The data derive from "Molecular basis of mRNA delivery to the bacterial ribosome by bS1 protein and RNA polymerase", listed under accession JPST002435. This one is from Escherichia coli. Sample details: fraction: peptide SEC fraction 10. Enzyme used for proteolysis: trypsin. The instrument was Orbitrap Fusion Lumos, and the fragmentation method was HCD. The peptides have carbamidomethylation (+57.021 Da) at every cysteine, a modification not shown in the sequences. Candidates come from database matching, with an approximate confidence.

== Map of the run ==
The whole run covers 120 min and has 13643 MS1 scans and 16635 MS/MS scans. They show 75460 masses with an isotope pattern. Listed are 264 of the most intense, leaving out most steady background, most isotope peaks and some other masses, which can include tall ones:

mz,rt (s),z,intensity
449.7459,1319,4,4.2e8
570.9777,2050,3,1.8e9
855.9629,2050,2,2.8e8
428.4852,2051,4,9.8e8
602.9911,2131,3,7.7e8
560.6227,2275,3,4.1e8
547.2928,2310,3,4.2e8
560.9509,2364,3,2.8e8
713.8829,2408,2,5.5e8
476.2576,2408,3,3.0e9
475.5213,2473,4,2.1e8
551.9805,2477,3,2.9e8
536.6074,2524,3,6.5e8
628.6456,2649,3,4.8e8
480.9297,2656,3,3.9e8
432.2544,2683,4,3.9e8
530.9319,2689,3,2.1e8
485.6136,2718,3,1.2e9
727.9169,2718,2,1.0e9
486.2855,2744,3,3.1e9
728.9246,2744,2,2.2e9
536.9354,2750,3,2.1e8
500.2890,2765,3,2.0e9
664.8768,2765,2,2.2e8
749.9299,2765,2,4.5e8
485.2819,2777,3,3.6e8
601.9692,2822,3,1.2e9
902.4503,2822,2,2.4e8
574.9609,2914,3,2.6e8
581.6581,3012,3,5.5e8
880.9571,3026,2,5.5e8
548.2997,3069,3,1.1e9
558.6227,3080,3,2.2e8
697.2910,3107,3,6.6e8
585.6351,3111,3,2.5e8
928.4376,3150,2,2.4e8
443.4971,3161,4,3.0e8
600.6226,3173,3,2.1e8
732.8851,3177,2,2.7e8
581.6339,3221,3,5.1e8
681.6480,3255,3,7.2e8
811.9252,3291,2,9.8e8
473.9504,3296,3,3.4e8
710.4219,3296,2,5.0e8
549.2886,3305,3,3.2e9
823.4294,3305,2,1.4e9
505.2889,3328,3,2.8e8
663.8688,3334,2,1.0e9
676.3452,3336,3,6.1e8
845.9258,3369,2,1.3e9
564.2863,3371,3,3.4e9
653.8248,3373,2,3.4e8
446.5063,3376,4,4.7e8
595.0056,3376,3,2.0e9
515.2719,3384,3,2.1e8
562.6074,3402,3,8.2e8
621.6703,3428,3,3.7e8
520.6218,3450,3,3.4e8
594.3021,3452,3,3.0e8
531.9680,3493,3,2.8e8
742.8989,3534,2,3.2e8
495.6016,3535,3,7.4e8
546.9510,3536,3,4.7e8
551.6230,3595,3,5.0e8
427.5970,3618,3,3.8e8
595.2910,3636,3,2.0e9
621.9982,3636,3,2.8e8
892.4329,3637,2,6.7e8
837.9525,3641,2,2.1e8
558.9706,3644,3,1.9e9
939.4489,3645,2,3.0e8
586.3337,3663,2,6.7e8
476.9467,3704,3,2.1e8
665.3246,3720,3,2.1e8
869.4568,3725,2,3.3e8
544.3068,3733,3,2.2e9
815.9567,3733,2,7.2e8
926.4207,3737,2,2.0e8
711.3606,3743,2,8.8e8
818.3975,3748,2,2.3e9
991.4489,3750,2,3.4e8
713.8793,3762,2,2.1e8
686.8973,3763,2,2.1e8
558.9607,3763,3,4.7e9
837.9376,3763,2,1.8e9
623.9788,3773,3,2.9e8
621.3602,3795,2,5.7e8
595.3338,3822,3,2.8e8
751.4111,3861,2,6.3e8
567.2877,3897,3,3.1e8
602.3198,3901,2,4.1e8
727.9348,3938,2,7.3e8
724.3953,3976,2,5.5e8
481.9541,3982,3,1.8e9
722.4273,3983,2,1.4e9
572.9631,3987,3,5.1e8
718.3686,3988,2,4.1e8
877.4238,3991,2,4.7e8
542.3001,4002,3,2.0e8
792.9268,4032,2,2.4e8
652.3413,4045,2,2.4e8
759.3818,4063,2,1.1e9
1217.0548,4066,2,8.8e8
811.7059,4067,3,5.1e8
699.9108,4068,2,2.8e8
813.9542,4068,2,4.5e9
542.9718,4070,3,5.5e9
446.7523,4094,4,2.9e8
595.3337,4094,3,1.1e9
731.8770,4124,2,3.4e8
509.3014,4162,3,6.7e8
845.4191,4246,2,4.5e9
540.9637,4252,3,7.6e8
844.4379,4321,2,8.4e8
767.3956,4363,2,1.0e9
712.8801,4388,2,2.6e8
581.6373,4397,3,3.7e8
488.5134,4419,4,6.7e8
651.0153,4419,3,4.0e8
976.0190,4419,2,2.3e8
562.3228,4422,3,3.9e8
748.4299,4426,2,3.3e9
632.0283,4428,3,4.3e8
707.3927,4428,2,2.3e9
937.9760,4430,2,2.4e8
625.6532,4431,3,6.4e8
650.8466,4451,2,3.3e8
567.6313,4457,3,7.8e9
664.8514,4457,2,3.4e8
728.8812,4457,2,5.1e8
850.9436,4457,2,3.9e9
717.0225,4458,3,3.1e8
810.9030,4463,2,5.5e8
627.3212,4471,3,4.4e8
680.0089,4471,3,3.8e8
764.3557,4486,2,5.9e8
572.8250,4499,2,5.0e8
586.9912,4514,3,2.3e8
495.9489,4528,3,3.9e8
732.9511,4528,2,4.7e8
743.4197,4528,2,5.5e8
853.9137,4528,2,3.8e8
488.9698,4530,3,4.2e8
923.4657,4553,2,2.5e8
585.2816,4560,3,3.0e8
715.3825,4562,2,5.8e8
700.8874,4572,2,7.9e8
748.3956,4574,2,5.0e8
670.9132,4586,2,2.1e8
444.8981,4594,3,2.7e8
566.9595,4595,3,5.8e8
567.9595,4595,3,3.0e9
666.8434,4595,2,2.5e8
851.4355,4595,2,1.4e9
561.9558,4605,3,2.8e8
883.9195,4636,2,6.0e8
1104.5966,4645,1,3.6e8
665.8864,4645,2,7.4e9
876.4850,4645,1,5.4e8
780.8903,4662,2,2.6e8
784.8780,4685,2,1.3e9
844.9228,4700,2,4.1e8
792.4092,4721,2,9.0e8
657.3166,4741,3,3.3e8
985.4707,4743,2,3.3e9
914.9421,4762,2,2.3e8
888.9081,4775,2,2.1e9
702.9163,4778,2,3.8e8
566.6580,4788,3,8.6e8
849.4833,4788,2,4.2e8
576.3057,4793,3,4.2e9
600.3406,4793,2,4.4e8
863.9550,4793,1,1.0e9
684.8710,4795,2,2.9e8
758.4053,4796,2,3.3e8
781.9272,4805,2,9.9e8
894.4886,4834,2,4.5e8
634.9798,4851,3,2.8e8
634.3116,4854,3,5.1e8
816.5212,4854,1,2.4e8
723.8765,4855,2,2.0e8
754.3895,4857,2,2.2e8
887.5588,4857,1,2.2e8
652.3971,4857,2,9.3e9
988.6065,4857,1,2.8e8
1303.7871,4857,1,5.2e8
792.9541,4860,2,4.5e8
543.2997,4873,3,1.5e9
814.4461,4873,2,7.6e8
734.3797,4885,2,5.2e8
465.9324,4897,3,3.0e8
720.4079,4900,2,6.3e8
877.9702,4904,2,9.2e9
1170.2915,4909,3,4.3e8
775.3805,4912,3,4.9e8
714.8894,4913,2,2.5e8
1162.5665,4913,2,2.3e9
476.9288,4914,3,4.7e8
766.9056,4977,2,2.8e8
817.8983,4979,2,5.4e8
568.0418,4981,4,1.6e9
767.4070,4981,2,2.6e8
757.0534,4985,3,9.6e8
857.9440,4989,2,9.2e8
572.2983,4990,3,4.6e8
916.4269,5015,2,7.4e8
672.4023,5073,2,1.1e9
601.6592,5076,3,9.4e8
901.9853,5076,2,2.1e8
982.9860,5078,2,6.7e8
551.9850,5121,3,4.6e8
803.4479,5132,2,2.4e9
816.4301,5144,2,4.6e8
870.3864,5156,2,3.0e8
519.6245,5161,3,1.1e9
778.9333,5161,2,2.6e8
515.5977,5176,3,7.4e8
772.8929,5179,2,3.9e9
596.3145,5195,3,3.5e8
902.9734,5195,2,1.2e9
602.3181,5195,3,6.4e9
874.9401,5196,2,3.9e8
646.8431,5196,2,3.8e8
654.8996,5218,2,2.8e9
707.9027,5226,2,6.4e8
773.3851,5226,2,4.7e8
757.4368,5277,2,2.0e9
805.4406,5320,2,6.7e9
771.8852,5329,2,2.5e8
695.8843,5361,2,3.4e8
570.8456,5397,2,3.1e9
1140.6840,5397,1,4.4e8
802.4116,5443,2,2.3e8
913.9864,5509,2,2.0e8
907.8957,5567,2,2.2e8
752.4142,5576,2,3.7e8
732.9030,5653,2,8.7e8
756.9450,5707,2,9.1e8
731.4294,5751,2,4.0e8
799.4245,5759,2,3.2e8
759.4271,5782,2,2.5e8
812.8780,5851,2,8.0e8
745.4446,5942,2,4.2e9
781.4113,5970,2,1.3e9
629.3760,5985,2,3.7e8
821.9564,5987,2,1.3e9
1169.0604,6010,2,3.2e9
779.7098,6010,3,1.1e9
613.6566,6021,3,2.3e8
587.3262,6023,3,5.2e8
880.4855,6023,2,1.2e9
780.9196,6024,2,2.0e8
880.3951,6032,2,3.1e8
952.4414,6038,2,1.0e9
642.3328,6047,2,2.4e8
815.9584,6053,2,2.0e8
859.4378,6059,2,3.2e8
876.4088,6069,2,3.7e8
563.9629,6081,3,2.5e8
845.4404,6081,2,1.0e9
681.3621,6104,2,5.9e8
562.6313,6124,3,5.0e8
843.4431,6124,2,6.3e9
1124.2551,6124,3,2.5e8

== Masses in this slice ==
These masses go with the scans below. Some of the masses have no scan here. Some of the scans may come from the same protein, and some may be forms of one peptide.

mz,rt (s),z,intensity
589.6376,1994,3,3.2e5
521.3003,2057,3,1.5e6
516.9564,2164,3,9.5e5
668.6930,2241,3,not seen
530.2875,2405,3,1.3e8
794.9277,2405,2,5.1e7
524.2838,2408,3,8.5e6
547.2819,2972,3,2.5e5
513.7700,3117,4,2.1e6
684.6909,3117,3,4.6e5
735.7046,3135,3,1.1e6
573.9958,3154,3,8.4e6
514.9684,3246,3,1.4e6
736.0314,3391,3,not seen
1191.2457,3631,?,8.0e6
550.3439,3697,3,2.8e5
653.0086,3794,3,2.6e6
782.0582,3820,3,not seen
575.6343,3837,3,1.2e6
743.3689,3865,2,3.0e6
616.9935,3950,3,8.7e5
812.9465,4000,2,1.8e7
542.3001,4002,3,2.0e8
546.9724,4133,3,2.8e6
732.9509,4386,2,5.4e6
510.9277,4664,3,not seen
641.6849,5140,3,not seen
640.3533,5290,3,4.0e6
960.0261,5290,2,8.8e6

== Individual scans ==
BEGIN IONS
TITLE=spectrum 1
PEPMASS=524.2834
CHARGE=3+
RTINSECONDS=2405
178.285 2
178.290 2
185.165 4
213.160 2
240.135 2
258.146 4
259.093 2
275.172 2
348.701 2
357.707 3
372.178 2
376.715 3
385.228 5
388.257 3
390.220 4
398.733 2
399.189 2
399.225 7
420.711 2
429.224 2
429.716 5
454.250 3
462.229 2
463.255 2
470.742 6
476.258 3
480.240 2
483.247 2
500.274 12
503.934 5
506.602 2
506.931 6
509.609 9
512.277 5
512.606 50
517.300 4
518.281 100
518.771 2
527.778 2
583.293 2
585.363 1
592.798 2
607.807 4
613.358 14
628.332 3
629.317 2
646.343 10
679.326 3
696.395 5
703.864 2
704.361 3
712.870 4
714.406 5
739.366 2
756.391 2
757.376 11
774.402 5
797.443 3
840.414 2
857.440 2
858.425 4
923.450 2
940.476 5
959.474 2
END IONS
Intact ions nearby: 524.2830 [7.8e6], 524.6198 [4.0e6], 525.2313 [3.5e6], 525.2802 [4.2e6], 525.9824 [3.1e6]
Proposed sequence: KEELLTT[-18.0106]QEELQK (0.90)
Source protein: Transcription termination factor Rho (rho, P0AG32)
Interpreted peaks: {"275.172": "y2", "388.257": "y3", "517.300": "y4", "646.343": "y5", "774.402": "y6", "857.440": "y7", "429.224": "y7++", "258.146": "b2", "500.274": "b4", "613.358": "b5", "714.406": "b6", "357.707": "b6++", "797.443": "b7", "399.225": "b7++", "463.255": "b8++", "527.778": "b9++", "712.870": "b12++", "628.332": "y5-H2O", "629.317": "y5-NH3", "756.391": "y6-H2O", "757.376": "y6-NH3", "840.414": "y7-NH3", "420.711": "y7-NH3++", "940.476": "y8-H2O", "470.742": "y8-H2O++", "240.135": "b2-H2O", "483.247": "b4-NH3", "696.395": "b6-H2O", "348.701": "b6-H2O++", "390.220": "b7-H2O++", "454.250": "b8-H2O++", "518.771": "b9-H2O++", "583.293": "b10-H2O++", "703.864": "b12-H2O++", "704.361": "b12-NH3++", "585.363": "a5", "518.281": "precursor-H2O+++", "259.093": "int(EE)", "372.178": "int(EEL)"}

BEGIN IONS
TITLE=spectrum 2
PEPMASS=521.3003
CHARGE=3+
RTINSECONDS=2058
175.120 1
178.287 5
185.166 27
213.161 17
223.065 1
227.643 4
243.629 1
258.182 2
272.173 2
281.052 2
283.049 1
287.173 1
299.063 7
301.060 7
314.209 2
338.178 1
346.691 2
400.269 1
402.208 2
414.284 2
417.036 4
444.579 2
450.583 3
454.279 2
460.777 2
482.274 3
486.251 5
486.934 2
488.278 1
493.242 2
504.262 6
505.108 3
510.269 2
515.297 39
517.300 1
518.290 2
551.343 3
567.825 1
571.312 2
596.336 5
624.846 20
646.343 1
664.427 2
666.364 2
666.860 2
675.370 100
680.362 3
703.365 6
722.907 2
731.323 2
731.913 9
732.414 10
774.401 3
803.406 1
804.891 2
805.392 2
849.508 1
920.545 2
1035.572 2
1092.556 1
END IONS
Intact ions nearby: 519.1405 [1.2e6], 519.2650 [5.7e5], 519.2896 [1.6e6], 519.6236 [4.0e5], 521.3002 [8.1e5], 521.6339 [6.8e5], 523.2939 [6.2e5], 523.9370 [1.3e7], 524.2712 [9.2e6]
Proposed sequence: VLTGGVDANALHR[+14.0157]PK (0.55); else VLTGGVDANALHRPK[+14.0157] (0.15)
Source protein: Transcription termination factor Rho (rho, P0AG32), if the peptide is right
Interpreted peaks (top candidate): {"414.284": "y3", "551.343": "y4", "664.427": "y5", "849.508": "y7", "920.545": "y8", "460.777": "y8++", "1035.572": "y9", "518.290": "y9++", "567.825": "y10++", "596.336": "y11++", "624.846": "y12++", "675.370": "y13++", "450.583": "y13+++", "731.913": "y14++", "488.278": "y14+++", "213.161": "b2", "314.209": "b3", "666.364": "y13-H2O++", "666.860": "y13-NH3++", "722.907": "y14-H2O++", "185.166": "a2", "515.297": "precursor-H2O+++", "732.414": "y14++ isotope"}

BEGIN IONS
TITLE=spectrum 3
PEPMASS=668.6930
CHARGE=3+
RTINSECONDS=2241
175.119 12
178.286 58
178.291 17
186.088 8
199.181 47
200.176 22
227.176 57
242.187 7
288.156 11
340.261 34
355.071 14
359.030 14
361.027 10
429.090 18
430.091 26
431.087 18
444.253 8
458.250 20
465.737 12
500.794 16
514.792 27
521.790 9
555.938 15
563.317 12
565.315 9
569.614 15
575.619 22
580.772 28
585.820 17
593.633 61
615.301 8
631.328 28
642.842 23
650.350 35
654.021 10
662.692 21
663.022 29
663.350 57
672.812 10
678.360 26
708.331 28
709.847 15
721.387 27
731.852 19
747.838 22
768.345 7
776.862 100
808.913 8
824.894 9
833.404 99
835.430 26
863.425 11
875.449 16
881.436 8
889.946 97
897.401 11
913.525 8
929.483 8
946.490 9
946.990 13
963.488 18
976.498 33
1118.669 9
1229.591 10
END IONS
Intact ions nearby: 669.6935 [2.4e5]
Proposed sequence: SGTRKE[+14.0157]ELLTTQEELQK (0.15); else SGTRKEE[+14.0157]LLTTQEELQK (0.15); else SGTR[+14.0157]KEELLTTQEELQK (0.10)
Source protein: Transcription termination factor Rho (rho, P0AG32), if the peptide is right
Interpreted peaks (top candidate): {"875.449": "y7", "976.498": "y8", "458.250": "b8++", "514.792": "b9++", "565.315": "b10++", "808.913": "b14++", "929.483": "b16++", "662.692": "precursor-H2O+++", "663.022": "precursor-NH3+++"}

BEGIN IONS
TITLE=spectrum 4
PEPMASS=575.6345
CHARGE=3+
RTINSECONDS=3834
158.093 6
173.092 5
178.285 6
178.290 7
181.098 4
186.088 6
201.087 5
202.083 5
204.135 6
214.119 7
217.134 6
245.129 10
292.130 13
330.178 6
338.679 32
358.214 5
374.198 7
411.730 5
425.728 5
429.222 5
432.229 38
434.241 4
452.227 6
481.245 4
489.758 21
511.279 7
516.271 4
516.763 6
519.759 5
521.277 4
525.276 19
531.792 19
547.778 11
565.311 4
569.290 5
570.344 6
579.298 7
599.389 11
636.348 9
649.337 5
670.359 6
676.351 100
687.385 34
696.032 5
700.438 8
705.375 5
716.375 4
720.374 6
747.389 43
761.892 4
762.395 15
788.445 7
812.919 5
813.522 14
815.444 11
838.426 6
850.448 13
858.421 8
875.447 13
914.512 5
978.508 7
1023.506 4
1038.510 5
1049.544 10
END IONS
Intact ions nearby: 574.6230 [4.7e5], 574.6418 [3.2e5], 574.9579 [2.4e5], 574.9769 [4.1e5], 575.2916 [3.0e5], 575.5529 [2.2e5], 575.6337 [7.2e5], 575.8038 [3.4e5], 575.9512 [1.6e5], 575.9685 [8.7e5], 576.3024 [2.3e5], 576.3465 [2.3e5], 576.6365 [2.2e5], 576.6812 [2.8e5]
Proposed sequence: SNKPFIYQAPFPMGK (0.99)
Source protein: Fumarate hydratase class I, anaerobic (fumB, P14407)
Interpreted peaks: {"204.135": "y2", "432.229": "y4", "579.298": "y5", "676.351": "y6", "338.679": "y6++", "747.389": "y7", "374.198": "y7++", "875.447": "y8", "1038.510": "y9", "519.759": "y9++", "202.083": "b2", "330.178": "b3", "214.119": "b4++", "687.385": "b6", "850.448": "b7", "425.728": "b7++", "978.508": "b8", "489.758": "b8++", "1049.544": "b9", "525.276": "b9++", "858.421": "y8-NH3", "670.359": "b6-NH3", "481.245": "b8-NH3++", "516.271": "b9-H2O++", "516.763": "b9-NH3++", "217.134": "int(PF-CO)", "245.129": "int(PF)", "292.130": "int(YQ)", "358.214": "int(PFI)", "521.277": "int(PFIY)", "649.337": "int(PFIYQ)", "720.374": "int(PFIYQA)"}

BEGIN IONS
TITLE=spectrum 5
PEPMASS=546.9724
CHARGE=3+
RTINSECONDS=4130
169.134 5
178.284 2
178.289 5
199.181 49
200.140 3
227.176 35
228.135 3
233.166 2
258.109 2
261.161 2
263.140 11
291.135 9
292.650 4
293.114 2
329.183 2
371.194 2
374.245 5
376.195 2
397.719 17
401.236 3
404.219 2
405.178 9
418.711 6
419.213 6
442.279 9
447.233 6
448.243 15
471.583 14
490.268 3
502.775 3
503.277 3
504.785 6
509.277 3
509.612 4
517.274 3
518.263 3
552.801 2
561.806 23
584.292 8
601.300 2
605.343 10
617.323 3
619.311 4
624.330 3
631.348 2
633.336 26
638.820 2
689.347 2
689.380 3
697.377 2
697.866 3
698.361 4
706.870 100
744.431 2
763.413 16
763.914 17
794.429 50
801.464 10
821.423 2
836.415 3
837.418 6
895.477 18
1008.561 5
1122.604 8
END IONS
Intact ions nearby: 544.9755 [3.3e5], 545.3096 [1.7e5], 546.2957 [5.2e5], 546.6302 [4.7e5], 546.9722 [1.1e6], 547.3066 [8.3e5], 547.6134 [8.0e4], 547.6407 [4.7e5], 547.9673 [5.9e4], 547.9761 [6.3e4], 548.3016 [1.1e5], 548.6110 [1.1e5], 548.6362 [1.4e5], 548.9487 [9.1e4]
Proposed sequence: ILFE[+14.0157]NLTPLHANSR (0.90)
Source protein: Transcription termination factor Rho (rho, P0AG32)
Interpreted peaks: {"376.195": "y3", "447.233": "y4", "584.292": "y5", "292.650": "y5++", "697.377": "y6", "794.429": "y7", "397.719": "y7++", "895.477": "y8", "448.243": "y8++", "1008.561": "y9", "504.785": "y9++", "1122.604": "y10", "561.806": "y10++", "633.336": "y11++", "706.870": "y12++", "471.583": "y12+++", "763.413": "y13++", "509.277": "y13+++", "227.176": "b2", "374.245": "b3", "631.348": "b5", "744.431": "b6", "689.380": "b12++", "552.801": "y10-H2O++", "624.330": "y11-H2O++", "697.866": "y12-H2O++", "698.361": "y12-NH3++", "199.181": "a2", "200.140": "int(NL-CO)", "228.135": "int(NL)", "233.166": "int(LF-CO)", "258.109": "int(E[+14.0157]N)", "261.161": "int(LF)", "263.140": "int(FE[+14.0157]-CO)", "291.135": "int(FE[+14.0157])", "329.183": "int(NLT)", "371.194": "int(E[+14.0157]NL)", "404.219": "int(LFE[+14.0157])", "405.178": "int(FE[+14.0157]N)", "518.263": "int(LFE[+14.0157]N)", "509.612": "y13+++ isotope", "763.914": "y13++ isotope"}

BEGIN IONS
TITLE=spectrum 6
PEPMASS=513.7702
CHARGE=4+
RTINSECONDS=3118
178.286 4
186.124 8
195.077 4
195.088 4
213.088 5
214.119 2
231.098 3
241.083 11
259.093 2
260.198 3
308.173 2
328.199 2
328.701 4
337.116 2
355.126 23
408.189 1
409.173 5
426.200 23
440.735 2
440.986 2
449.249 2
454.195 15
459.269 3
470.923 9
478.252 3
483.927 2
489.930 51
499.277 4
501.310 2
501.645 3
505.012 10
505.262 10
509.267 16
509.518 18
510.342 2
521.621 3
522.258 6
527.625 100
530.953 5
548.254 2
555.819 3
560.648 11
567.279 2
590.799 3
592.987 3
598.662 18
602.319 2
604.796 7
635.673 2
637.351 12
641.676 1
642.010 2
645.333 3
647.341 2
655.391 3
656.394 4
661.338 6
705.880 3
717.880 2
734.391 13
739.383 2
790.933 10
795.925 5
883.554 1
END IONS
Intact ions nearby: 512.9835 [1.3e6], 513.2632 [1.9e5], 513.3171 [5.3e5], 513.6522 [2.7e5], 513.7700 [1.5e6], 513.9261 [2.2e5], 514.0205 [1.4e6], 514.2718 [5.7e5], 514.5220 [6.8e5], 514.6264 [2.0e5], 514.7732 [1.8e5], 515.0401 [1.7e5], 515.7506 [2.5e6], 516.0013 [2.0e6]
Proposed sequence: EENVIGHYITDRDHIIK (0.99)
Source protein: Oxidoreductase YdhF (ydhF, P76187)
Interpreted peaks: {"260.198": "y2", "510.342": "y4", "499.277": "y8++", "555.819": "y9++", "637.351": "y10++", "705.880": "y11++", "470.923": "y11+++", "734.391": "y12++", "489.930": "y12+++", "790.933": "y13++", "527.625": "y13+++", "560.648": "y14+++", "598.662": "y15+++", "449.249": "y15++++", "641.676": "y16+++", "259.093": "b2", "241.083": "b2-H2O", "355.126": "b3-H2O", "454.195": "b4-H2O", "567.279": "b5-H2O", "231.098": "a2", "509.267": "precursor-H2O++++", "509.518": "precursor-NH3++++", "186.124": "int(NV-CO)", "195.088": "int(GH)", "214.119": "int(NV)", "308.173": "int(IGH)", "642.010": "y16+++ isotope"}

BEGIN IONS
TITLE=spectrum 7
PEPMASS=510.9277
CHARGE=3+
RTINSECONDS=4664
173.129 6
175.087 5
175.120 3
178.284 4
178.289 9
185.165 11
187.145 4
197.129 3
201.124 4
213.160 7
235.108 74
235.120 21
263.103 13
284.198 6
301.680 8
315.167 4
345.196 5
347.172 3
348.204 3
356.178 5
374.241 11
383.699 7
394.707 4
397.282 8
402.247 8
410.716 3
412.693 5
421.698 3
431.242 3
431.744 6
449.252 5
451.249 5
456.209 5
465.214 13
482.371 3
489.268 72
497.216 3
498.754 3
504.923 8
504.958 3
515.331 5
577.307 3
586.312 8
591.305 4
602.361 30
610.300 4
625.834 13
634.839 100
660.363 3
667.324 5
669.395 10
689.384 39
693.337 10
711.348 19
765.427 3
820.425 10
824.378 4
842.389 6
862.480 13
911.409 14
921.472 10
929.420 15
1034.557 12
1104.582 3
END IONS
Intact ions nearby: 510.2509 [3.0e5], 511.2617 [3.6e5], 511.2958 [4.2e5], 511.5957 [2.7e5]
Proposed sequence: DFPHLTMSIN[+0.9840]GGIK (0.99)
Source protein: tRNA-dihydrouridine(20/20a) synthase (dusA, Q8X5V6)
Interpreted peaks: {"374.241": "y4", "489.268": "y5", "301.680": "y6++", "689.384": "y7", "345.196": "y7++", "820.425": "y8", "410.716": "y8++", "921.472": "y9", "1034.557": "y10", "586.312": "y11++", "634.839": "y12++", "263.103": "b2", "497.216": "b4", "610.300": "b5", "711.348": "b6", "356.178": "b6++", "842.389": "b7", "421.698": "b7++", "929.420": "b8", "465.214": "b8++", "577.307": "y11-H2O++", "625.834": "y12-H2O++", "693.337": "b6-H2O", "347.172": "b6-H2O++", "824.378": "b7-H2O", "412.693": "b7-H2O++", "911.409": "b8-H2O", "456.209": "b8-H2O++", "235.108": "a2", "504.923": "precursor-H2O+++", "173.129": "int(SI-CO)", "201.124": "int(SI)", "235.120": "int(PH)", "348.204": "int(PHL)", "449.252": "int(PHLT)", "667.324": "int(PHLTMS)"}

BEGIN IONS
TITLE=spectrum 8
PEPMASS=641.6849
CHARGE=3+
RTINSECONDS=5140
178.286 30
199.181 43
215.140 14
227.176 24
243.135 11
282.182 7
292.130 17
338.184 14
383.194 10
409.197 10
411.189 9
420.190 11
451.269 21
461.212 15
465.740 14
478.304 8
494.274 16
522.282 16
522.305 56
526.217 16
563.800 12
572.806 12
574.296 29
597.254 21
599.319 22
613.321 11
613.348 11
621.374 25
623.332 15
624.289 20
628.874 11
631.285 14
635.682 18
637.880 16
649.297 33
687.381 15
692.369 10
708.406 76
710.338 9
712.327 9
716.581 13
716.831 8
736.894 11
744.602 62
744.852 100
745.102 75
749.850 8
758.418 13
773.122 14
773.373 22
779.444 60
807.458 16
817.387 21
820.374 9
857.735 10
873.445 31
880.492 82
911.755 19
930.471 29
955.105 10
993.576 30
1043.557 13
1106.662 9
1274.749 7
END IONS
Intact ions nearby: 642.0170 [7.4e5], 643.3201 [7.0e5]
Proposed sequence: TW[+3.9949]QTQPALLTASVALYR (0.90)
Source protein: Malonyl CoA-acyl carrier protein transacylase (fabD, P0AAI9)
Interpreted peaks: {"338.184": "y2", "451.269": "y3", "522.305": "y4", "621.374": "y5", "708.406": "y6", "779.444": "y7", "880.492": "y8", "993.576": "y9", "1106.662": "y10", "1274.749": "y12", "637.880": "y12++", "292.130": "b2", "420.190": "b3", "649.297": "b5", "817.387": "b7", "930.471": "b8", "1043.557": "b9", "628.874": "y12-H2O++", "807.458": "y15-H2O++", "631.285": "b5-H2O", "635.682": "precursor-H2O+++", "199.181": "int(LL-CO)", "215.140": "int(LT)", "227.176": "int(LL)", "282.182": "int(PAL)"}

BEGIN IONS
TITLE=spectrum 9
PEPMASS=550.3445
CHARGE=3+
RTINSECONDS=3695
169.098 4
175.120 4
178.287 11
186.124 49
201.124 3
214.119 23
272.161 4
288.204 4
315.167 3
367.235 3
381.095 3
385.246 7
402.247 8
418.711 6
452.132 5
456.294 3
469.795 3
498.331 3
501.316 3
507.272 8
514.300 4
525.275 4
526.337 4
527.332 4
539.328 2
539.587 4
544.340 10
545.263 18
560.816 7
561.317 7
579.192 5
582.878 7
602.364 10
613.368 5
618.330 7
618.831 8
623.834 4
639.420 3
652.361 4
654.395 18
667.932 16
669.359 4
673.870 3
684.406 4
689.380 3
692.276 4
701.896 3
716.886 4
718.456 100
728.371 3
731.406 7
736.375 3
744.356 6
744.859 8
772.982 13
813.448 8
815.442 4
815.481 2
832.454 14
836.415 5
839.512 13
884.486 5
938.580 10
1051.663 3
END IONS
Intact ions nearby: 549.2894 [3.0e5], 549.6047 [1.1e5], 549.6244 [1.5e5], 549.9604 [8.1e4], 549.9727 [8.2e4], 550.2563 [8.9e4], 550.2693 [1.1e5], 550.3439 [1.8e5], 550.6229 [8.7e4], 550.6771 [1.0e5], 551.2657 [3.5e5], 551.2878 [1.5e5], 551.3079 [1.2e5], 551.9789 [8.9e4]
Proposed sequence: NVTGILIVGKPTPALR (0.99)
Source protein: HTH-type transcriptional regulator EbgR (ebgR, P06846)
Interpreted peaks: {"175.120": "y1", "288.204": "y2", "456.294": "y4", "654.395": "y6", "839.512": "y8", "938.580": "y9", "469.795": "y9++", "1051.663": "y10", "526.337": "y10++", "582.878": "y11++", "639.420": "y12++", "667.932": "y13++", "718.456": "y14++", "214.119": "b2", "315.167": "b3", "539.328": "y5-H2O", "186.124": "a2", "544.340": "precursor-H2O+++", "169.098": "int(PA)", "201.124": "int(VT)", "272.161": "int(TGI)", "385.246": "int(TGIL)"}

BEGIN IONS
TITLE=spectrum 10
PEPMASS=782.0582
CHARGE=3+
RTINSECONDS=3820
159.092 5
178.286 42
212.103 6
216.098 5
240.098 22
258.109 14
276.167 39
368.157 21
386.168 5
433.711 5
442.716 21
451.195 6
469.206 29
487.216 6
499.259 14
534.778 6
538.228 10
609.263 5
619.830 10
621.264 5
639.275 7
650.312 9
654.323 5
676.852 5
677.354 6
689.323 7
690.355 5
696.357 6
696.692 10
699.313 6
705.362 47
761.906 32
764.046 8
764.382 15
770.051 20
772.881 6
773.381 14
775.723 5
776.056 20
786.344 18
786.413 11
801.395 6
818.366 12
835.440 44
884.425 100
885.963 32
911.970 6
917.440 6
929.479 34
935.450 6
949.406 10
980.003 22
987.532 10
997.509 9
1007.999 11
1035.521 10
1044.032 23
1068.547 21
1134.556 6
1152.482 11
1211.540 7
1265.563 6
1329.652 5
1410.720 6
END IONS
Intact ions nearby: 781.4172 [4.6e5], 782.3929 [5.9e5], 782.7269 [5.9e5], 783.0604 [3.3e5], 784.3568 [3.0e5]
Proposed sequence: EQQTSTFLGNGIAIPHGTTDTR (0.99)
Source protein: Multiphosphoryl transfer protein (fruB, P69812)
Interpreted peaks: {"276.167": "y2", "650.312": "y6", "884.425": "y8", "442.716": "y8++", "997.509": "y9", "499.259": "y9++", "1068.547": "y10", "534.778": "y10++", "619.830": "y12++", "676.852": "y13++", "705.362": "y14++", "761.906": "y15++", "835.440": "y16++", "885.963": "y17++", "929.479": "y18++", "980.003": "y19++", "1044.032": "y20++", "258.109": "b2", "386.168": "b3", "487.216": "b4", "935.450": "b8", "433.711": "y8-H2O++", "696.357": "y14-H2O++", "1035.521": "y20-NH3++", "240.098": "b2-H2O", "368.157": "b3-H2O", "469.206": "b4-H2O", "917.440": "b8-H2O", "1329.652": "b13-H2O", "776.056": "precursor-H2O+++", "609.263": "int(PHGTTD)", "677.354": "y13++ isotope"}

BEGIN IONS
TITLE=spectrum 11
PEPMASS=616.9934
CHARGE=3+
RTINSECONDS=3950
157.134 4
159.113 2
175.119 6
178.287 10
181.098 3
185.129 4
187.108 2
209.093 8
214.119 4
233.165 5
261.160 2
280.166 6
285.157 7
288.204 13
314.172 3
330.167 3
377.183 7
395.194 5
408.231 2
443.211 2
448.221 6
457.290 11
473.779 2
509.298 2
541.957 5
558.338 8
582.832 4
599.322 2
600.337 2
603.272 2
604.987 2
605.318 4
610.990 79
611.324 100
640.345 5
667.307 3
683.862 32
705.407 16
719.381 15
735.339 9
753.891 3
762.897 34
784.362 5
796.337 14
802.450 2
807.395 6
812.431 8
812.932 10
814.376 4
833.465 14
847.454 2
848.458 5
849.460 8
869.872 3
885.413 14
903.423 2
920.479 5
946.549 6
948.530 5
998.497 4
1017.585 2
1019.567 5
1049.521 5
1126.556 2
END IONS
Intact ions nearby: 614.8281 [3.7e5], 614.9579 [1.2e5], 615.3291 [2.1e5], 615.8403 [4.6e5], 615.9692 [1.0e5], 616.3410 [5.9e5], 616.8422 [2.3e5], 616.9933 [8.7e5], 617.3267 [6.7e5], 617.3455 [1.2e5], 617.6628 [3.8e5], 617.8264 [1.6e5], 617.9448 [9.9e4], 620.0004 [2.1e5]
Proposed sequence: QPVSASDFALQFTPGKR (0.99)
Source protein: Adenine deaminase (ade, Q7A9L5)
Interpreted peaks: {"175.119": "y1", "457.290": "y4", "558.338": "y5", "705.407": "y6", "833.465": "y7", "946.549": "y8", "473.779": "y8++", "1017.585": "y9", "509.298": "y9++", "582.832": "y10++", "640.345": "y11++", "683.862": "y12++", "719.381": "y13++", "762.897": "y14++", "812.431": "y15++", "541.957": "y15+++", "903.423": "b9", "408.231": "y7-H2O++", "753.891": "y14-H2O++", "209.093": "b2-NH3", "395.194": "b4-NH3", "667.307": "b7-H2O", "814.376": "b8-H2O", "885.413": "b9-H2O", "998.497": "b10-H2O", "1126.556": "b11-H2O", "610.990": "precursor-H2O+++", "611.324": "precursor-NH3+++", "157.134": "int(AL-CO)", "159.113": "int(VS-CO)", "185.129": "int(AL)", "187.108": "int(VS)", "377.183": "int(QFT)", "812.932": "y15++ isotope"}

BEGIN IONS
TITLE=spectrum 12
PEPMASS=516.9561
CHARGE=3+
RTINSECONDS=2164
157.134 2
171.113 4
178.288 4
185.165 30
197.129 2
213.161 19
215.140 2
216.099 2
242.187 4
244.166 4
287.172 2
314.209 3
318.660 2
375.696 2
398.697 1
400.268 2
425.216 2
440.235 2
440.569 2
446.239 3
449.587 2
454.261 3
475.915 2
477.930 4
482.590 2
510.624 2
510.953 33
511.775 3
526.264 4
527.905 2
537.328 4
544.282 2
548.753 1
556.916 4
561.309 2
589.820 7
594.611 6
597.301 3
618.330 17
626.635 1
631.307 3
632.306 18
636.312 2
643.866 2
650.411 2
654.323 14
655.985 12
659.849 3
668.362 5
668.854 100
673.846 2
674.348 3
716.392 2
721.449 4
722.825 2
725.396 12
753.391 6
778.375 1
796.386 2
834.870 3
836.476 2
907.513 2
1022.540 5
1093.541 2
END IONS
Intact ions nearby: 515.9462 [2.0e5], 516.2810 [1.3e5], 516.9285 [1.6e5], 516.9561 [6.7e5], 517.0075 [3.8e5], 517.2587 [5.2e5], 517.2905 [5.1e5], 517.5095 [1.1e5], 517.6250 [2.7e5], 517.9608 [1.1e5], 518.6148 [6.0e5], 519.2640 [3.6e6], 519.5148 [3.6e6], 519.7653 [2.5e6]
Proposed sequence: VLTGGVDAN[+0.9840]ALHRPK (0.99)
Source protein: Transcription termination factor Rho (rho, P0AG32)
Interpreted peaks: {"244.166": "y2", "400.268": "y3", "537.328": "y4", "650.411": "y5", "721.449": "y6", "836.476": "y7", "907.513": "y8", "454.261": "y8++", "1022.540": "y9", "511.775": "y9++", "561.309": "y10++", "589.820": "y11++", "618.330": "y12++", "668.854": "y13++", "446.239": "y13+++", "725.396": "y14++", "213.161": "b2", "314.209": "b3", "659.849": "y13-H2O++", "716.392": "y14-H2O++", "185.165": "a2", "510.953": "precursor-H2O+++", "197.129": "int(LT-H2O)", "215.140": "int(LT)", "216.099": "int(TGG)"}

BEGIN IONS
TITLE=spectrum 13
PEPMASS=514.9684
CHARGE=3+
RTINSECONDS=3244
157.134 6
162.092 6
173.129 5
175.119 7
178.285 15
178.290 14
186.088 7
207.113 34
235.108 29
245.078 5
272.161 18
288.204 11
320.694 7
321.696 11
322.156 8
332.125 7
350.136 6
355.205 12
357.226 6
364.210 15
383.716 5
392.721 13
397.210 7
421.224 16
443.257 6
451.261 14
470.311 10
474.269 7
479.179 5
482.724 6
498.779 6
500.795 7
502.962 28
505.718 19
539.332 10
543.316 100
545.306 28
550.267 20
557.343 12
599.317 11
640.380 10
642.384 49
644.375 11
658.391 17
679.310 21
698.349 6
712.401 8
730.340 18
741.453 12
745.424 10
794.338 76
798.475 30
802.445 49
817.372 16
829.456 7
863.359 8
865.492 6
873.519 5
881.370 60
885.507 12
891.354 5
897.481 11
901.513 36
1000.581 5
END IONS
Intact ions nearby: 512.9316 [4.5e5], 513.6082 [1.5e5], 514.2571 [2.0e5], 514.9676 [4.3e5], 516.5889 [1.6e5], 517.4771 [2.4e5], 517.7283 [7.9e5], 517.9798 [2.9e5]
Proposed sequence: RVTLSTSGVVPALDK (0.99)
Source protein: Dual-specificity RNA methyltransferase RlmN (rlmN, Q8XAA4)
Interpreted peaks: {"543.316": "y5", "272.161": "y5++", "642.384": "y6", "321.696": "y6++", "741.453": "y7", "798.475": "y8", "885.507": "y9", "443.257": "y9++", "357.226": "b3", "470.311": "b4", "557.343": "b5", "658.391": "b6", "745.424": "b7", "802.445": "b8", "901.513": "b9", "451.261": "b9++", "1000.581": "b10", "500.795": "b10++", "539.332": "b5-H2O", "640.380": "b6-H2O", "320.694": "b6-H2O++", "364.210": "b7-H2O++", "392.721": "b8-H2O++", "873.519": "a9", "397.210": "int(PALD)"}

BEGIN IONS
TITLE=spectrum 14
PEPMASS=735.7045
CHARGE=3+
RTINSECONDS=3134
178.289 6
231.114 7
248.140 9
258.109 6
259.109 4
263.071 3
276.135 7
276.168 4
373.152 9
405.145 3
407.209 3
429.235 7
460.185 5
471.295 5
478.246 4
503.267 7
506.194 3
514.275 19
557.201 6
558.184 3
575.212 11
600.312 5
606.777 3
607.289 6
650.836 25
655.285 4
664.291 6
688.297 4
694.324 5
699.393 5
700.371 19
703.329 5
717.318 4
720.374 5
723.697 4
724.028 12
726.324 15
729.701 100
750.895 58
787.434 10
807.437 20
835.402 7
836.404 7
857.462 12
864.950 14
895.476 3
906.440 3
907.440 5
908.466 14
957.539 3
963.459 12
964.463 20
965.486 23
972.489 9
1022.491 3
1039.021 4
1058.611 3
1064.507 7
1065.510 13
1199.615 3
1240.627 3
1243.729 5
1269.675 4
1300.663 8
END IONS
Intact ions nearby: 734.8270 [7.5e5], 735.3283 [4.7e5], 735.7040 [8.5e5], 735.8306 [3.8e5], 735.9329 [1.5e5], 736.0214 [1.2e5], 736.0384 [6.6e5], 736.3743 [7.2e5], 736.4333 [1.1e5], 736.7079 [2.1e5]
Proposed sequence: QFNSDITVTNLDGTGKPANGR (0.99)
Source protein: Multiphosphoryl transfer protein (fruB, P69812)
Interpreted peaks: {"514.275": "y5", "699.393": "y7", "857.462": "y9", "429.235": "y9++", "972.489": "y10", "1199.615": "y12", "600.312": "y12++", "1300.663": "y13", "650.836": "y13++", "700.371": "y14++", "750.895": "y15++", "807.437": "y16++", "864.950": "y17++", "908.466": "y18++", "965.486": "y19++", "1039.021": "y20++", "276.135": "b2", "259.109": "b2-NH3", "373.152": "b3-NH3", "460.185": "b4-NH3", "575.212": "b5-NH3", "688.297": "b6-NH3", "248.140": "a2", "729.701": "precursor-H2O+++"}

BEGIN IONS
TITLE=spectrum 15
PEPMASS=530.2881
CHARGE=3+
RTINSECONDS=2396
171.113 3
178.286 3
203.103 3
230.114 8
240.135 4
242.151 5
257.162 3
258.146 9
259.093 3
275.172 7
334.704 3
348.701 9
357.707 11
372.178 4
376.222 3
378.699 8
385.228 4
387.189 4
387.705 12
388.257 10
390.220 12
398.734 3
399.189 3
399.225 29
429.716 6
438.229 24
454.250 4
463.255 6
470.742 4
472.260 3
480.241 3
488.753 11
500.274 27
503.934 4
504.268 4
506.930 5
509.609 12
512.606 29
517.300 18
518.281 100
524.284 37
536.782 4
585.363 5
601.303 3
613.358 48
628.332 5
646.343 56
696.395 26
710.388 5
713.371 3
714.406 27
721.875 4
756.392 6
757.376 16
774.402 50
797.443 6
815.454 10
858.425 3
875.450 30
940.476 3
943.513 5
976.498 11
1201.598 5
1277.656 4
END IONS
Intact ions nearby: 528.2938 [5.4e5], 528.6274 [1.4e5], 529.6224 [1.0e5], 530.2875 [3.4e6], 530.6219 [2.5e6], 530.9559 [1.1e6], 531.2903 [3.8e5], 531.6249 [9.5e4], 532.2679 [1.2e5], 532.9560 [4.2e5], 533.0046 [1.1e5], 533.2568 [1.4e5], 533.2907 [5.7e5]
Compared with scan 1, the neutral mass is about 18.01 Da heavier. Recurring here: scan 1's b5, b6, b6++, y2, y3, y4, y5 and y6. Shifted by that mass, divided by the ion's charge: that scan's b7 to 815.454, b8++ to 472.260, b9++ to 536.782, b12++ to 721.875, y7 to 875.450.
Proposed sequence: KEELLTTQEELQK (0.99)
Source protein: Transcription termination factor Rho (rho, P0AG32)
Interpreted peaks: {"275.172": "y2", "388.257": "y3", "517.300": "y4", "646.343": "y5", "774.402": "y6", "387.705": "y6++", "875.450": "y7", "438.229": "y7++", "976.498": "y8", "488.753": "y8++", "258.146": "b2", "387.189": "b3", "500.274": "b4", "613.358": "b5", "714.406": "b6", "357.707": "b6++", "815.454": "b7", "943.513": "b8", "472.260": "b8++", "536.782": "b9++", "1201.598": "b10", "601.303": "b10++", "721.875": "b12++", "257.162": "y2-H2O", "628.332": "y5-H2O", "756.392": "y6-H2O", "757.376": "y6-NH3", "378.699": "y6-H2O++", "858.425": "y7-NH3", "429.716": "y7-NH3++", "480.241": "y8-NH3++", "240.135": "b2-H2O", "696.395": "b6-H2O", "348.701": "b6-H2O++", "797.443": "b7-H2O", "399.225": "b7-H2O++", "463.255": "b8-H2O++", "585.363": "a5", "524.284": "precursor-H2O+++", "203.103": "int(TT)", "230.114": "int(TQ)", "242.151": "int(LQ)", "259.093": "int(EE)", "372.178": "int(EEL)"}

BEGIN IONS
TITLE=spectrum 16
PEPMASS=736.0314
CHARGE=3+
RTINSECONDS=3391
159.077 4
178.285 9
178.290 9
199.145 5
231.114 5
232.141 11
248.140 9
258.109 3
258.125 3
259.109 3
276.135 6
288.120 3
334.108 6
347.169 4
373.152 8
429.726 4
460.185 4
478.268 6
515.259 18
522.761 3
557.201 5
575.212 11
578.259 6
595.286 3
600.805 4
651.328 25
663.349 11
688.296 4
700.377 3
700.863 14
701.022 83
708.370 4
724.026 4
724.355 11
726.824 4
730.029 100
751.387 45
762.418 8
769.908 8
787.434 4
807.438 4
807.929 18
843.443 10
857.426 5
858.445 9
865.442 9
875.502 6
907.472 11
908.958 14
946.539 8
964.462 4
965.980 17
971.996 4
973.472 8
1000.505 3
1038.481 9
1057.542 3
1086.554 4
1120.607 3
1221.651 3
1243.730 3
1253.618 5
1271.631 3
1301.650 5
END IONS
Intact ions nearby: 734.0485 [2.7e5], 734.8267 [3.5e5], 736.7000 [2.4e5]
Relative to scan 14, this peptide measures about 0.98 Da heavier. The peaks in common include scan 14's b2. Shifted by that mass, divided by the ion's charge: that scan's y5 to 515.259, y7 to 700.377, y9 to 858.445, y9++ to 429.726, y10 to 973.472.
Proposed sequence: QFNSDITVTNLDGTGKPAN[+0.9840]GR (0.98)
Source protein: Multiphosphoryl transfer protein (fruB, P69812)
Interpreted peaks: {"232.141": "y2", "347.169": "y3", "515.259": "y5", "700.377": "y7", "858.445": "y9", "429.726": "y9++", "973.472": "y10", "1086.554": "y11", "600.805": "y12++", "1301.650": "y13", "651.328": "y13++", "700.863": "y14++", "751.387": "y15++", "807.929": "y16++", "865.442": "y17++", "908.958": "y18++", "965.980": "y19++", "276.135": "b2", "258.125": "b2-H2O", "259.109": "b2-NH3", "373.152": "b3-NH3", "460.185": "b4-NH3", "575.212": "b5-NH3", "688.296": "b6-NH3", "248.140": "a2", "730.029": "precursor-H2O+++", "159.077": "int(GT)"}

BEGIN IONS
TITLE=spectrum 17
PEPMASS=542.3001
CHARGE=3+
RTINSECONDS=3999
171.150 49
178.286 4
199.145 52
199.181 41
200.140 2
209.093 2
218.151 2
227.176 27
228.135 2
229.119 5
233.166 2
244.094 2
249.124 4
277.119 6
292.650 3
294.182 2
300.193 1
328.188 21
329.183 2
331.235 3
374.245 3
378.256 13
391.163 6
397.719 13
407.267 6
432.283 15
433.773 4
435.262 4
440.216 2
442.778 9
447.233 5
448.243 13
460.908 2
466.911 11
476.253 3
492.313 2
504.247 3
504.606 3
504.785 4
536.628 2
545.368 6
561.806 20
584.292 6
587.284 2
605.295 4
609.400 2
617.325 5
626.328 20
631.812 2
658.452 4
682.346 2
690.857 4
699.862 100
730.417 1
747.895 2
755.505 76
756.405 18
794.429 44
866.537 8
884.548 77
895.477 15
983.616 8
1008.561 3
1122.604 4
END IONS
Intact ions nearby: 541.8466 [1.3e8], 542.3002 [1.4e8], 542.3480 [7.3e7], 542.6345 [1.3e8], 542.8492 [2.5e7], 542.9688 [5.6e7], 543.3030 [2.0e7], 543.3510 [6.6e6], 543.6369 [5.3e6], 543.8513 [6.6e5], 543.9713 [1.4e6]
Against scan 5, the neutral mass is about 14.02 Da lighter. The peaks in common include scan 5's y7, y7++, y8, y8++, y9, y9++, y10 and y10++. Shifted by that mass, divided by the ion's charge: that scan's b6 to 730.417, y11++ to 626.328, y12++ to 699.862, y12+++ to 466.911, y13++ to 756.405.
Proposed sequence: ILFENLTPLHANSR (0.99)
Source protein: Transcription termination factor Rho (rho, P0AG32)
Interpreted peaks: {"447.233": "y4", "584.292": "y5", "292.650": "y5++", "794.429": "y7", "397.719": "y7++", "895.477": "y8", "448.243": "y8++", "1008.561": "y9", "504.785": "y9++", "1122.604": "y10", "561.806": "y10++", "626.328": "y11++", "699.862": "y12++", "466.911": "y12+++", "756.405": "y13++", "504.606": "y13+++", "227.176": "b2", "374.245": "b3", "730.417": "b6", "690.857": "y12-H2O++", "747.895": "y13-NH3++", "199.181": "a2", "536.628": "precursor-NH3+++", "200.140": "int(NL-CO)", "228.135": "int(NL)", "244.094": "int(EN)", "249.124": "int(FE-CO)", "277.119": "int(FE)", "329.183": "int(NLT)", "391.163": "int(FEN)", "504.247": "int(LFEN)"}

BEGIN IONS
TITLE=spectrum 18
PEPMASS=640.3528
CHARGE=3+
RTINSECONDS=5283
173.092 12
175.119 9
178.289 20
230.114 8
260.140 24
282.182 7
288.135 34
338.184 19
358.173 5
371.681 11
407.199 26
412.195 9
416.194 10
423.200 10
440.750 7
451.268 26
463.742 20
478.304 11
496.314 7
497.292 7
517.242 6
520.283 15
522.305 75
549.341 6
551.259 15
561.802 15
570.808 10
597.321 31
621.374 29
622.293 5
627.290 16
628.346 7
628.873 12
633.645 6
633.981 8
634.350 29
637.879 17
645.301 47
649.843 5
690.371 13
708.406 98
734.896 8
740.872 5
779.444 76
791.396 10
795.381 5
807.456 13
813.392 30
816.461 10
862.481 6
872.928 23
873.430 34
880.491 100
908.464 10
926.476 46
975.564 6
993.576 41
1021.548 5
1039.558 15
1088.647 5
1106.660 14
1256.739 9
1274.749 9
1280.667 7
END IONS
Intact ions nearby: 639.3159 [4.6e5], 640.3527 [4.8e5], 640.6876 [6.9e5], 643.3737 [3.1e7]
Compared with scan 8, this peptide measures about 4.00 Da lighter. Shared peaks include that scan's y5, y6, y7, y8, y9, y10, y12 and y12++. Moved by the same mass: that scan's b2 to 288.135, b3 to 416.194, b5 to 645.301, b7 to 813.392, b8 to 926.476.
Proposed sequence: TWQTQPALLTASVALYR (0.99)
Source protein: Malonyl CoA-acyl carrier protein transacylase (fabD, P0AAI9)
Interpreted peaks: {"175.119": "y1", "338.184": "y2", "451.268": "y3", "522.305": "y4", "621.374": "y5", "708.406": "y6", "779.444": "y7", "880.491": "y8", "440.750": "y8++", "993.576": "y9", "497.292": "y9++", "1106.660": "y10", "1274.749": "y12", "637.879": "y12++", "816.461": "y15++", "288.135": "b2", "416.194": "b3", "517.242": "b4", "645.301": "b5", "813.392": "b7", "926.476": "b8", "1039.558": "b9", "862.481": "y8-H2O", "975.564": "y9-H2O", "1088.647": "y10-H2O", "1256.739": "y12-H2O", "628.873": "y12-H2O++", "807.456": "y15-H2O++", "627.290": "b5-H2O", "795.381": "b7-H2O", "908.464": "b8-H2O", "1021.548": "b9-H2O", "1280.667": "b12-H2O", "260.140": "a2", "634.350": "precursor-H2O+++", "173.092": "int(TA)", "230.114": "int(QT)", "282.182": "int(PAL)", "358.173": "int(QTQ)", "496.314": "int(PALLT)"}

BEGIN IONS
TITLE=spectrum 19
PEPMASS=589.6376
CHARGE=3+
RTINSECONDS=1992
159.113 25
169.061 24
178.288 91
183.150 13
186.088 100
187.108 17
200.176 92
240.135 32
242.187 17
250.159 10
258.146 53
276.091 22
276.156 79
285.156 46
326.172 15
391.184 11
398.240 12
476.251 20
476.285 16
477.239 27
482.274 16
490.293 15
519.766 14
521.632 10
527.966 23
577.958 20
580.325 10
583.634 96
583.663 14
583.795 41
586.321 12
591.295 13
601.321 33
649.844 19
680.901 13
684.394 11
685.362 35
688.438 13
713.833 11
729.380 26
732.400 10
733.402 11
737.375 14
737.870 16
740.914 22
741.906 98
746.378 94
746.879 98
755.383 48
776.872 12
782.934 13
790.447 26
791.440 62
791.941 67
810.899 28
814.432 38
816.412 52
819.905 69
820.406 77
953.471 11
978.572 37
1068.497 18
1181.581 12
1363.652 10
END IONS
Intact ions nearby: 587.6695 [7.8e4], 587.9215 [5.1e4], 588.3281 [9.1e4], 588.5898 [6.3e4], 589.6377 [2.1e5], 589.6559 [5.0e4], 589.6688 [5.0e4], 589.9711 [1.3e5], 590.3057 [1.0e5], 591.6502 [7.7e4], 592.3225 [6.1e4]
Proposed sequence: KEGATVLDHSGAPLDEK (0.99)
Source protein: Isoaspartyl peptidase (iaaA, P37595)
Interpreted peaks: {"276.156": "y2", "391.184": "y3", "601.321": "y5", "729.380": "y7", "816.412": "y8", "953.471": "y9", "477.239": "y9++", "1068.497": "y10", "1181.581": "y11", "591.295": "y11++", "755.383": "y15++", "819.905": "y16++", "258.146": "b2", "586.321": "b6", "814.432": "b8", "476.251": "b9++", "519.766": "b10++", "583.795": "b12++", "746.378": "b15++", "810.899": "b16++", "240.135": "b2-H2O", "737.375": "b15-H2O++", "737.870": "b15-NH3++", "583.634": "precursor-H2O+++", "326.172": "int(PLD)", "746.879": "b15++ isotope", "820.406": "y16++ isotope"}

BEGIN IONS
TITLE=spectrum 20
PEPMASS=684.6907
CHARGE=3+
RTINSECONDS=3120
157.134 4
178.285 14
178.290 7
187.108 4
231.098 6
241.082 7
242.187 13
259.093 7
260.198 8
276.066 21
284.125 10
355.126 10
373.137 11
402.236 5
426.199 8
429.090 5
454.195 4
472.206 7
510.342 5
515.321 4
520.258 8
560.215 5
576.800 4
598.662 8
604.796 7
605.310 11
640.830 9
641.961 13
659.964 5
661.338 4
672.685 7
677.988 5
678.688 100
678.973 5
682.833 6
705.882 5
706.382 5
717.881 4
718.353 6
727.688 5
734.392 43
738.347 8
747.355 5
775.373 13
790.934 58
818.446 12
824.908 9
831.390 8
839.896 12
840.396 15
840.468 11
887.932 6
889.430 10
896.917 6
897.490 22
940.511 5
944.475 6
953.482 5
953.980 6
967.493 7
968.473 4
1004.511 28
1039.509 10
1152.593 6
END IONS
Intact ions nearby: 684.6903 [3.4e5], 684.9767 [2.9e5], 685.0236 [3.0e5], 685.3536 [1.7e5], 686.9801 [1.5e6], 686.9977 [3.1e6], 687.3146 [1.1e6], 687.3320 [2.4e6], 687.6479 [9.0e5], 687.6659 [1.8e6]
Same neutral mass as scan 6, at another charge and at about the same time. Recurring here: that scan's b2, y2, y4, y11++, y12++, y13++ and y15+++.
Proposed sequence: EENVIGHYITDRDHIIK (0.99)
Source protein: Oxidoreductase YdhF (ydhF, P76187)
Interpreted peaks: {"260.198": "y2", "510.342": "y4", "705.882": "y11++", "734.392": "y12++", "790.934": "y13++", "840.468": "y14++", "897.490": "y15++", "598.662": "y15+++", "259.093": "b2", "373.137": "b3", "472.206": "b4", "840.396": "b14++", "953.482": "b16++", "242.187": "y2-H2O", "241.082": "b2-H2O", "355.126": "b3-H2O", "454.195": "b4-H2O", "831.390": "b14-H2O++", "887.932": "b15-H2O++", "944.475": "b16-H2O++", "231.098": "a2", "678.688": "precursor-H2O+++", "706.382": "y11++ isotope", "953.980": "b16++ isotope"}

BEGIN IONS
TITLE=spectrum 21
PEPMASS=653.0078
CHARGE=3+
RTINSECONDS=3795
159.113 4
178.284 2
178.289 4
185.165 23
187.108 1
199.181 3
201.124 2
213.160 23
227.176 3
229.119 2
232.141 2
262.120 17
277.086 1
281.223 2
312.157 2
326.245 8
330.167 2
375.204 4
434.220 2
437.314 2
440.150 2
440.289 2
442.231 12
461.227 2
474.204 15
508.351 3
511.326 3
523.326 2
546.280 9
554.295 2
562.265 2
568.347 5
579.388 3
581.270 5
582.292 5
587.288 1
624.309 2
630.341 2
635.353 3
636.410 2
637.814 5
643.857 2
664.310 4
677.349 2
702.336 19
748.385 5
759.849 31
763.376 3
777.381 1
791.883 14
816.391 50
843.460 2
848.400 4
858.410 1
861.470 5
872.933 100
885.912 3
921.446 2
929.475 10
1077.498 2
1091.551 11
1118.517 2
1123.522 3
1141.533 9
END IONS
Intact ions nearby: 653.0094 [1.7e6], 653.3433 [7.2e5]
Proposed sequence: VLLIDERPEEVTEMQR (0.99)
Source protein: Transcription termination factor Rho (rho, P0AG32)
Interpreted peaks: {"434.220": "y3", "664.310": "y5", "763.376": "y6", "1118.517": "y9", "637.814": "y10++", "702.336": "y11++", "759.849": "y12++", "816.391": "y13++", "872.933": "y14++", "582.292": "y14+++", "929.475": "y15++", "213.160": "b2", "326.245": "b3", "185.165": "a2", "199.181": "int(LL-CO)", "201.124": "int(VT)", "227.176": "int(LL)", "229.119": "int(ID)", "312.157": "int(EVT-H2O)", "330.167": "int(EVT)"}

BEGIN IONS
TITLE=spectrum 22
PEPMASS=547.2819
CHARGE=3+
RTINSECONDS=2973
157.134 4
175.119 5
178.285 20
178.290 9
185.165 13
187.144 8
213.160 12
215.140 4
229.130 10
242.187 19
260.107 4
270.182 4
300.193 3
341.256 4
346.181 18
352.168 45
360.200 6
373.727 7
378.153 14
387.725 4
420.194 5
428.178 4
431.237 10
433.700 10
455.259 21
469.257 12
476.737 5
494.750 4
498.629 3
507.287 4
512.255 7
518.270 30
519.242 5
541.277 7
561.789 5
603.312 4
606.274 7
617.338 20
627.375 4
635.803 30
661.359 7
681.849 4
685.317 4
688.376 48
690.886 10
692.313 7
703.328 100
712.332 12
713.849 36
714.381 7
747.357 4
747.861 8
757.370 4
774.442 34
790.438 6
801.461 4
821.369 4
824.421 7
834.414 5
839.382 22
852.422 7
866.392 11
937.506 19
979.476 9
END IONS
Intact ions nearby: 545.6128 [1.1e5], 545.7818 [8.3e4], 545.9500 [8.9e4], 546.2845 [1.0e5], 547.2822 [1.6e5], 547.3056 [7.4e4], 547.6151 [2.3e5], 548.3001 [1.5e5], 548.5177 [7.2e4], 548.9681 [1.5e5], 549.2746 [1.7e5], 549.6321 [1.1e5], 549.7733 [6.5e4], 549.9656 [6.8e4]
Proposed sequence: IKE[+14.0157]ELFYPSNEEK (0.45); else IKEE[+14.0157]LFYPSNEEK (0.45)
Source protein: ATP-dependent RNA helicase RhlB (rhlB, P0A8J8)
Interpreted peaks (top candidate): {"519.242": "y4", "606.274": "y5", "703.328": "y6", "352.168": "y6++", "866.392": "y7", "433.700": "y7++", "242.187": "b2", "627.375": "b5", "774.442": "b6", "387.725": "b6++", "937.506": "b7", "469.257": "b7++", "747.357": "b12++", "685.317": "y6-H2O", "541.277": "precursor-H2O+++", "428.178": "int(PSNE)"}

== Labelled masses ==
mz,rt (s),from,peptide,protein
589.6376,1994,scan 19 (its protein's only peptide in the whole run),KEGATVLDHSGAPLDEK,iaaA (rests on one peptide)
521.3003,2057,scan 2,VLTGGVDANALHR[+14.0157]PK (uncertain),"rho, if the peptide is right"
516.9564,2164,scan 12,VLTGGVDAN[+0.9840]ALHRPK,rho
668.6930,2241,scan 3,SGTRKE[+14.0157]ELLTTQEELQK (only a guess),"rho, if the peptide is right"
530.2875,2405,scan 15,KEELLTTQEELQK,rho
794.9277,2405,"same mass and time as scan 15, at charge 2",KEELLTTQEELQK,rho
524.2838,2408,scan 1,KEELLTT[-18.0106]QEELQK,rho
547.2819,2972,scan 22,IKE[+14.0157]ELFYPSNEEK (site uncertain),rhlB
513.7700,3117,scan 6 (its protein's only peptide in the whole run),EENVIGHYITDRDHIIK,ydhF (rests on one peptide)
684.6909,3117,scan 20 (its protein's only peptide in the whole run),EENVIGHYITDRDHIIK,ydhF (rests on one peptide)
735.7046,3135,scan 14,QFNSDITVTNLDGTGKPANGR,fruB
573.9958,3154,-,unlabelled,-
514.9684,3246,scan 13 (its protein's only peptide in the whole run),RVTLSTSGVVPALDK,rlmN (rests on one peptide)
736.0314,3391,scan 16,QFNSDITVTNLDGTGKPAN[+0.9840]GR,fruB
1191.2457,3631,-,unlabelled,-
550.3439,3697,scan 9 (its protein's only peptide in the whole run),NVTGILIVGKPTPALR,ebgR (rests on one peptide)
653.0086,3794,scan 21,VLLIDERPEEVTEMQR,rho
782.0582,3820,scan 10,EQQTSTFLGNGIAIPHGTTDTR,fruB
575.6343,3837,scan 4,SNKPFIYQAPFPMGK,fumB
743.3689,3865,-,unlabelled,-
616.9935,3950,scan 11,QPVSASDFALQFTPGKR,ade
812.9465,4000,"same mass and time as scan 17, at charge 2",ILFENLTPLHANSR,rho
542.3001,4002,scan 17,ILFENLTPLHANSR,rho
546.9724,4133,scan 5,ILFE[+14.0157]NLTPLHANSR,rho
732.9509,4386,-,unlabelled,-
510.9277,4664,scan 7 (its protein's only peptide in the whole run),DFPHLTMSIN[+0.9840]GGIK,dusA (rests on one peptide)
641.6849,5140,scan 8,TW[+3.9949]QTQPALLTASVALYR,fabD
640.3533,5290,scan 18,TWQTQPALLTASVALYR,fabD
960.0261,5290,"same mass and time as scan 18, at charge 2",TWQTQPALLTASVALYR,fabD

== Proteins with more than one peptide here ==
- Scans 1, 5, 12, 15, 17 and 21: 4 peptides of Transcription termination factor Rho (rho, P0AG32). These scans cover residues 131-144, 206-221, 284-298 and 367-379 of its 419 residues. Scans 2 and 3 may belong here too.
- Scans 10, 14 and 16: 2 peptides of Multiphosphoryl transfer protein (fruB, P69812). These scans cover residues 47-68 and 312-332 of its 376 residues.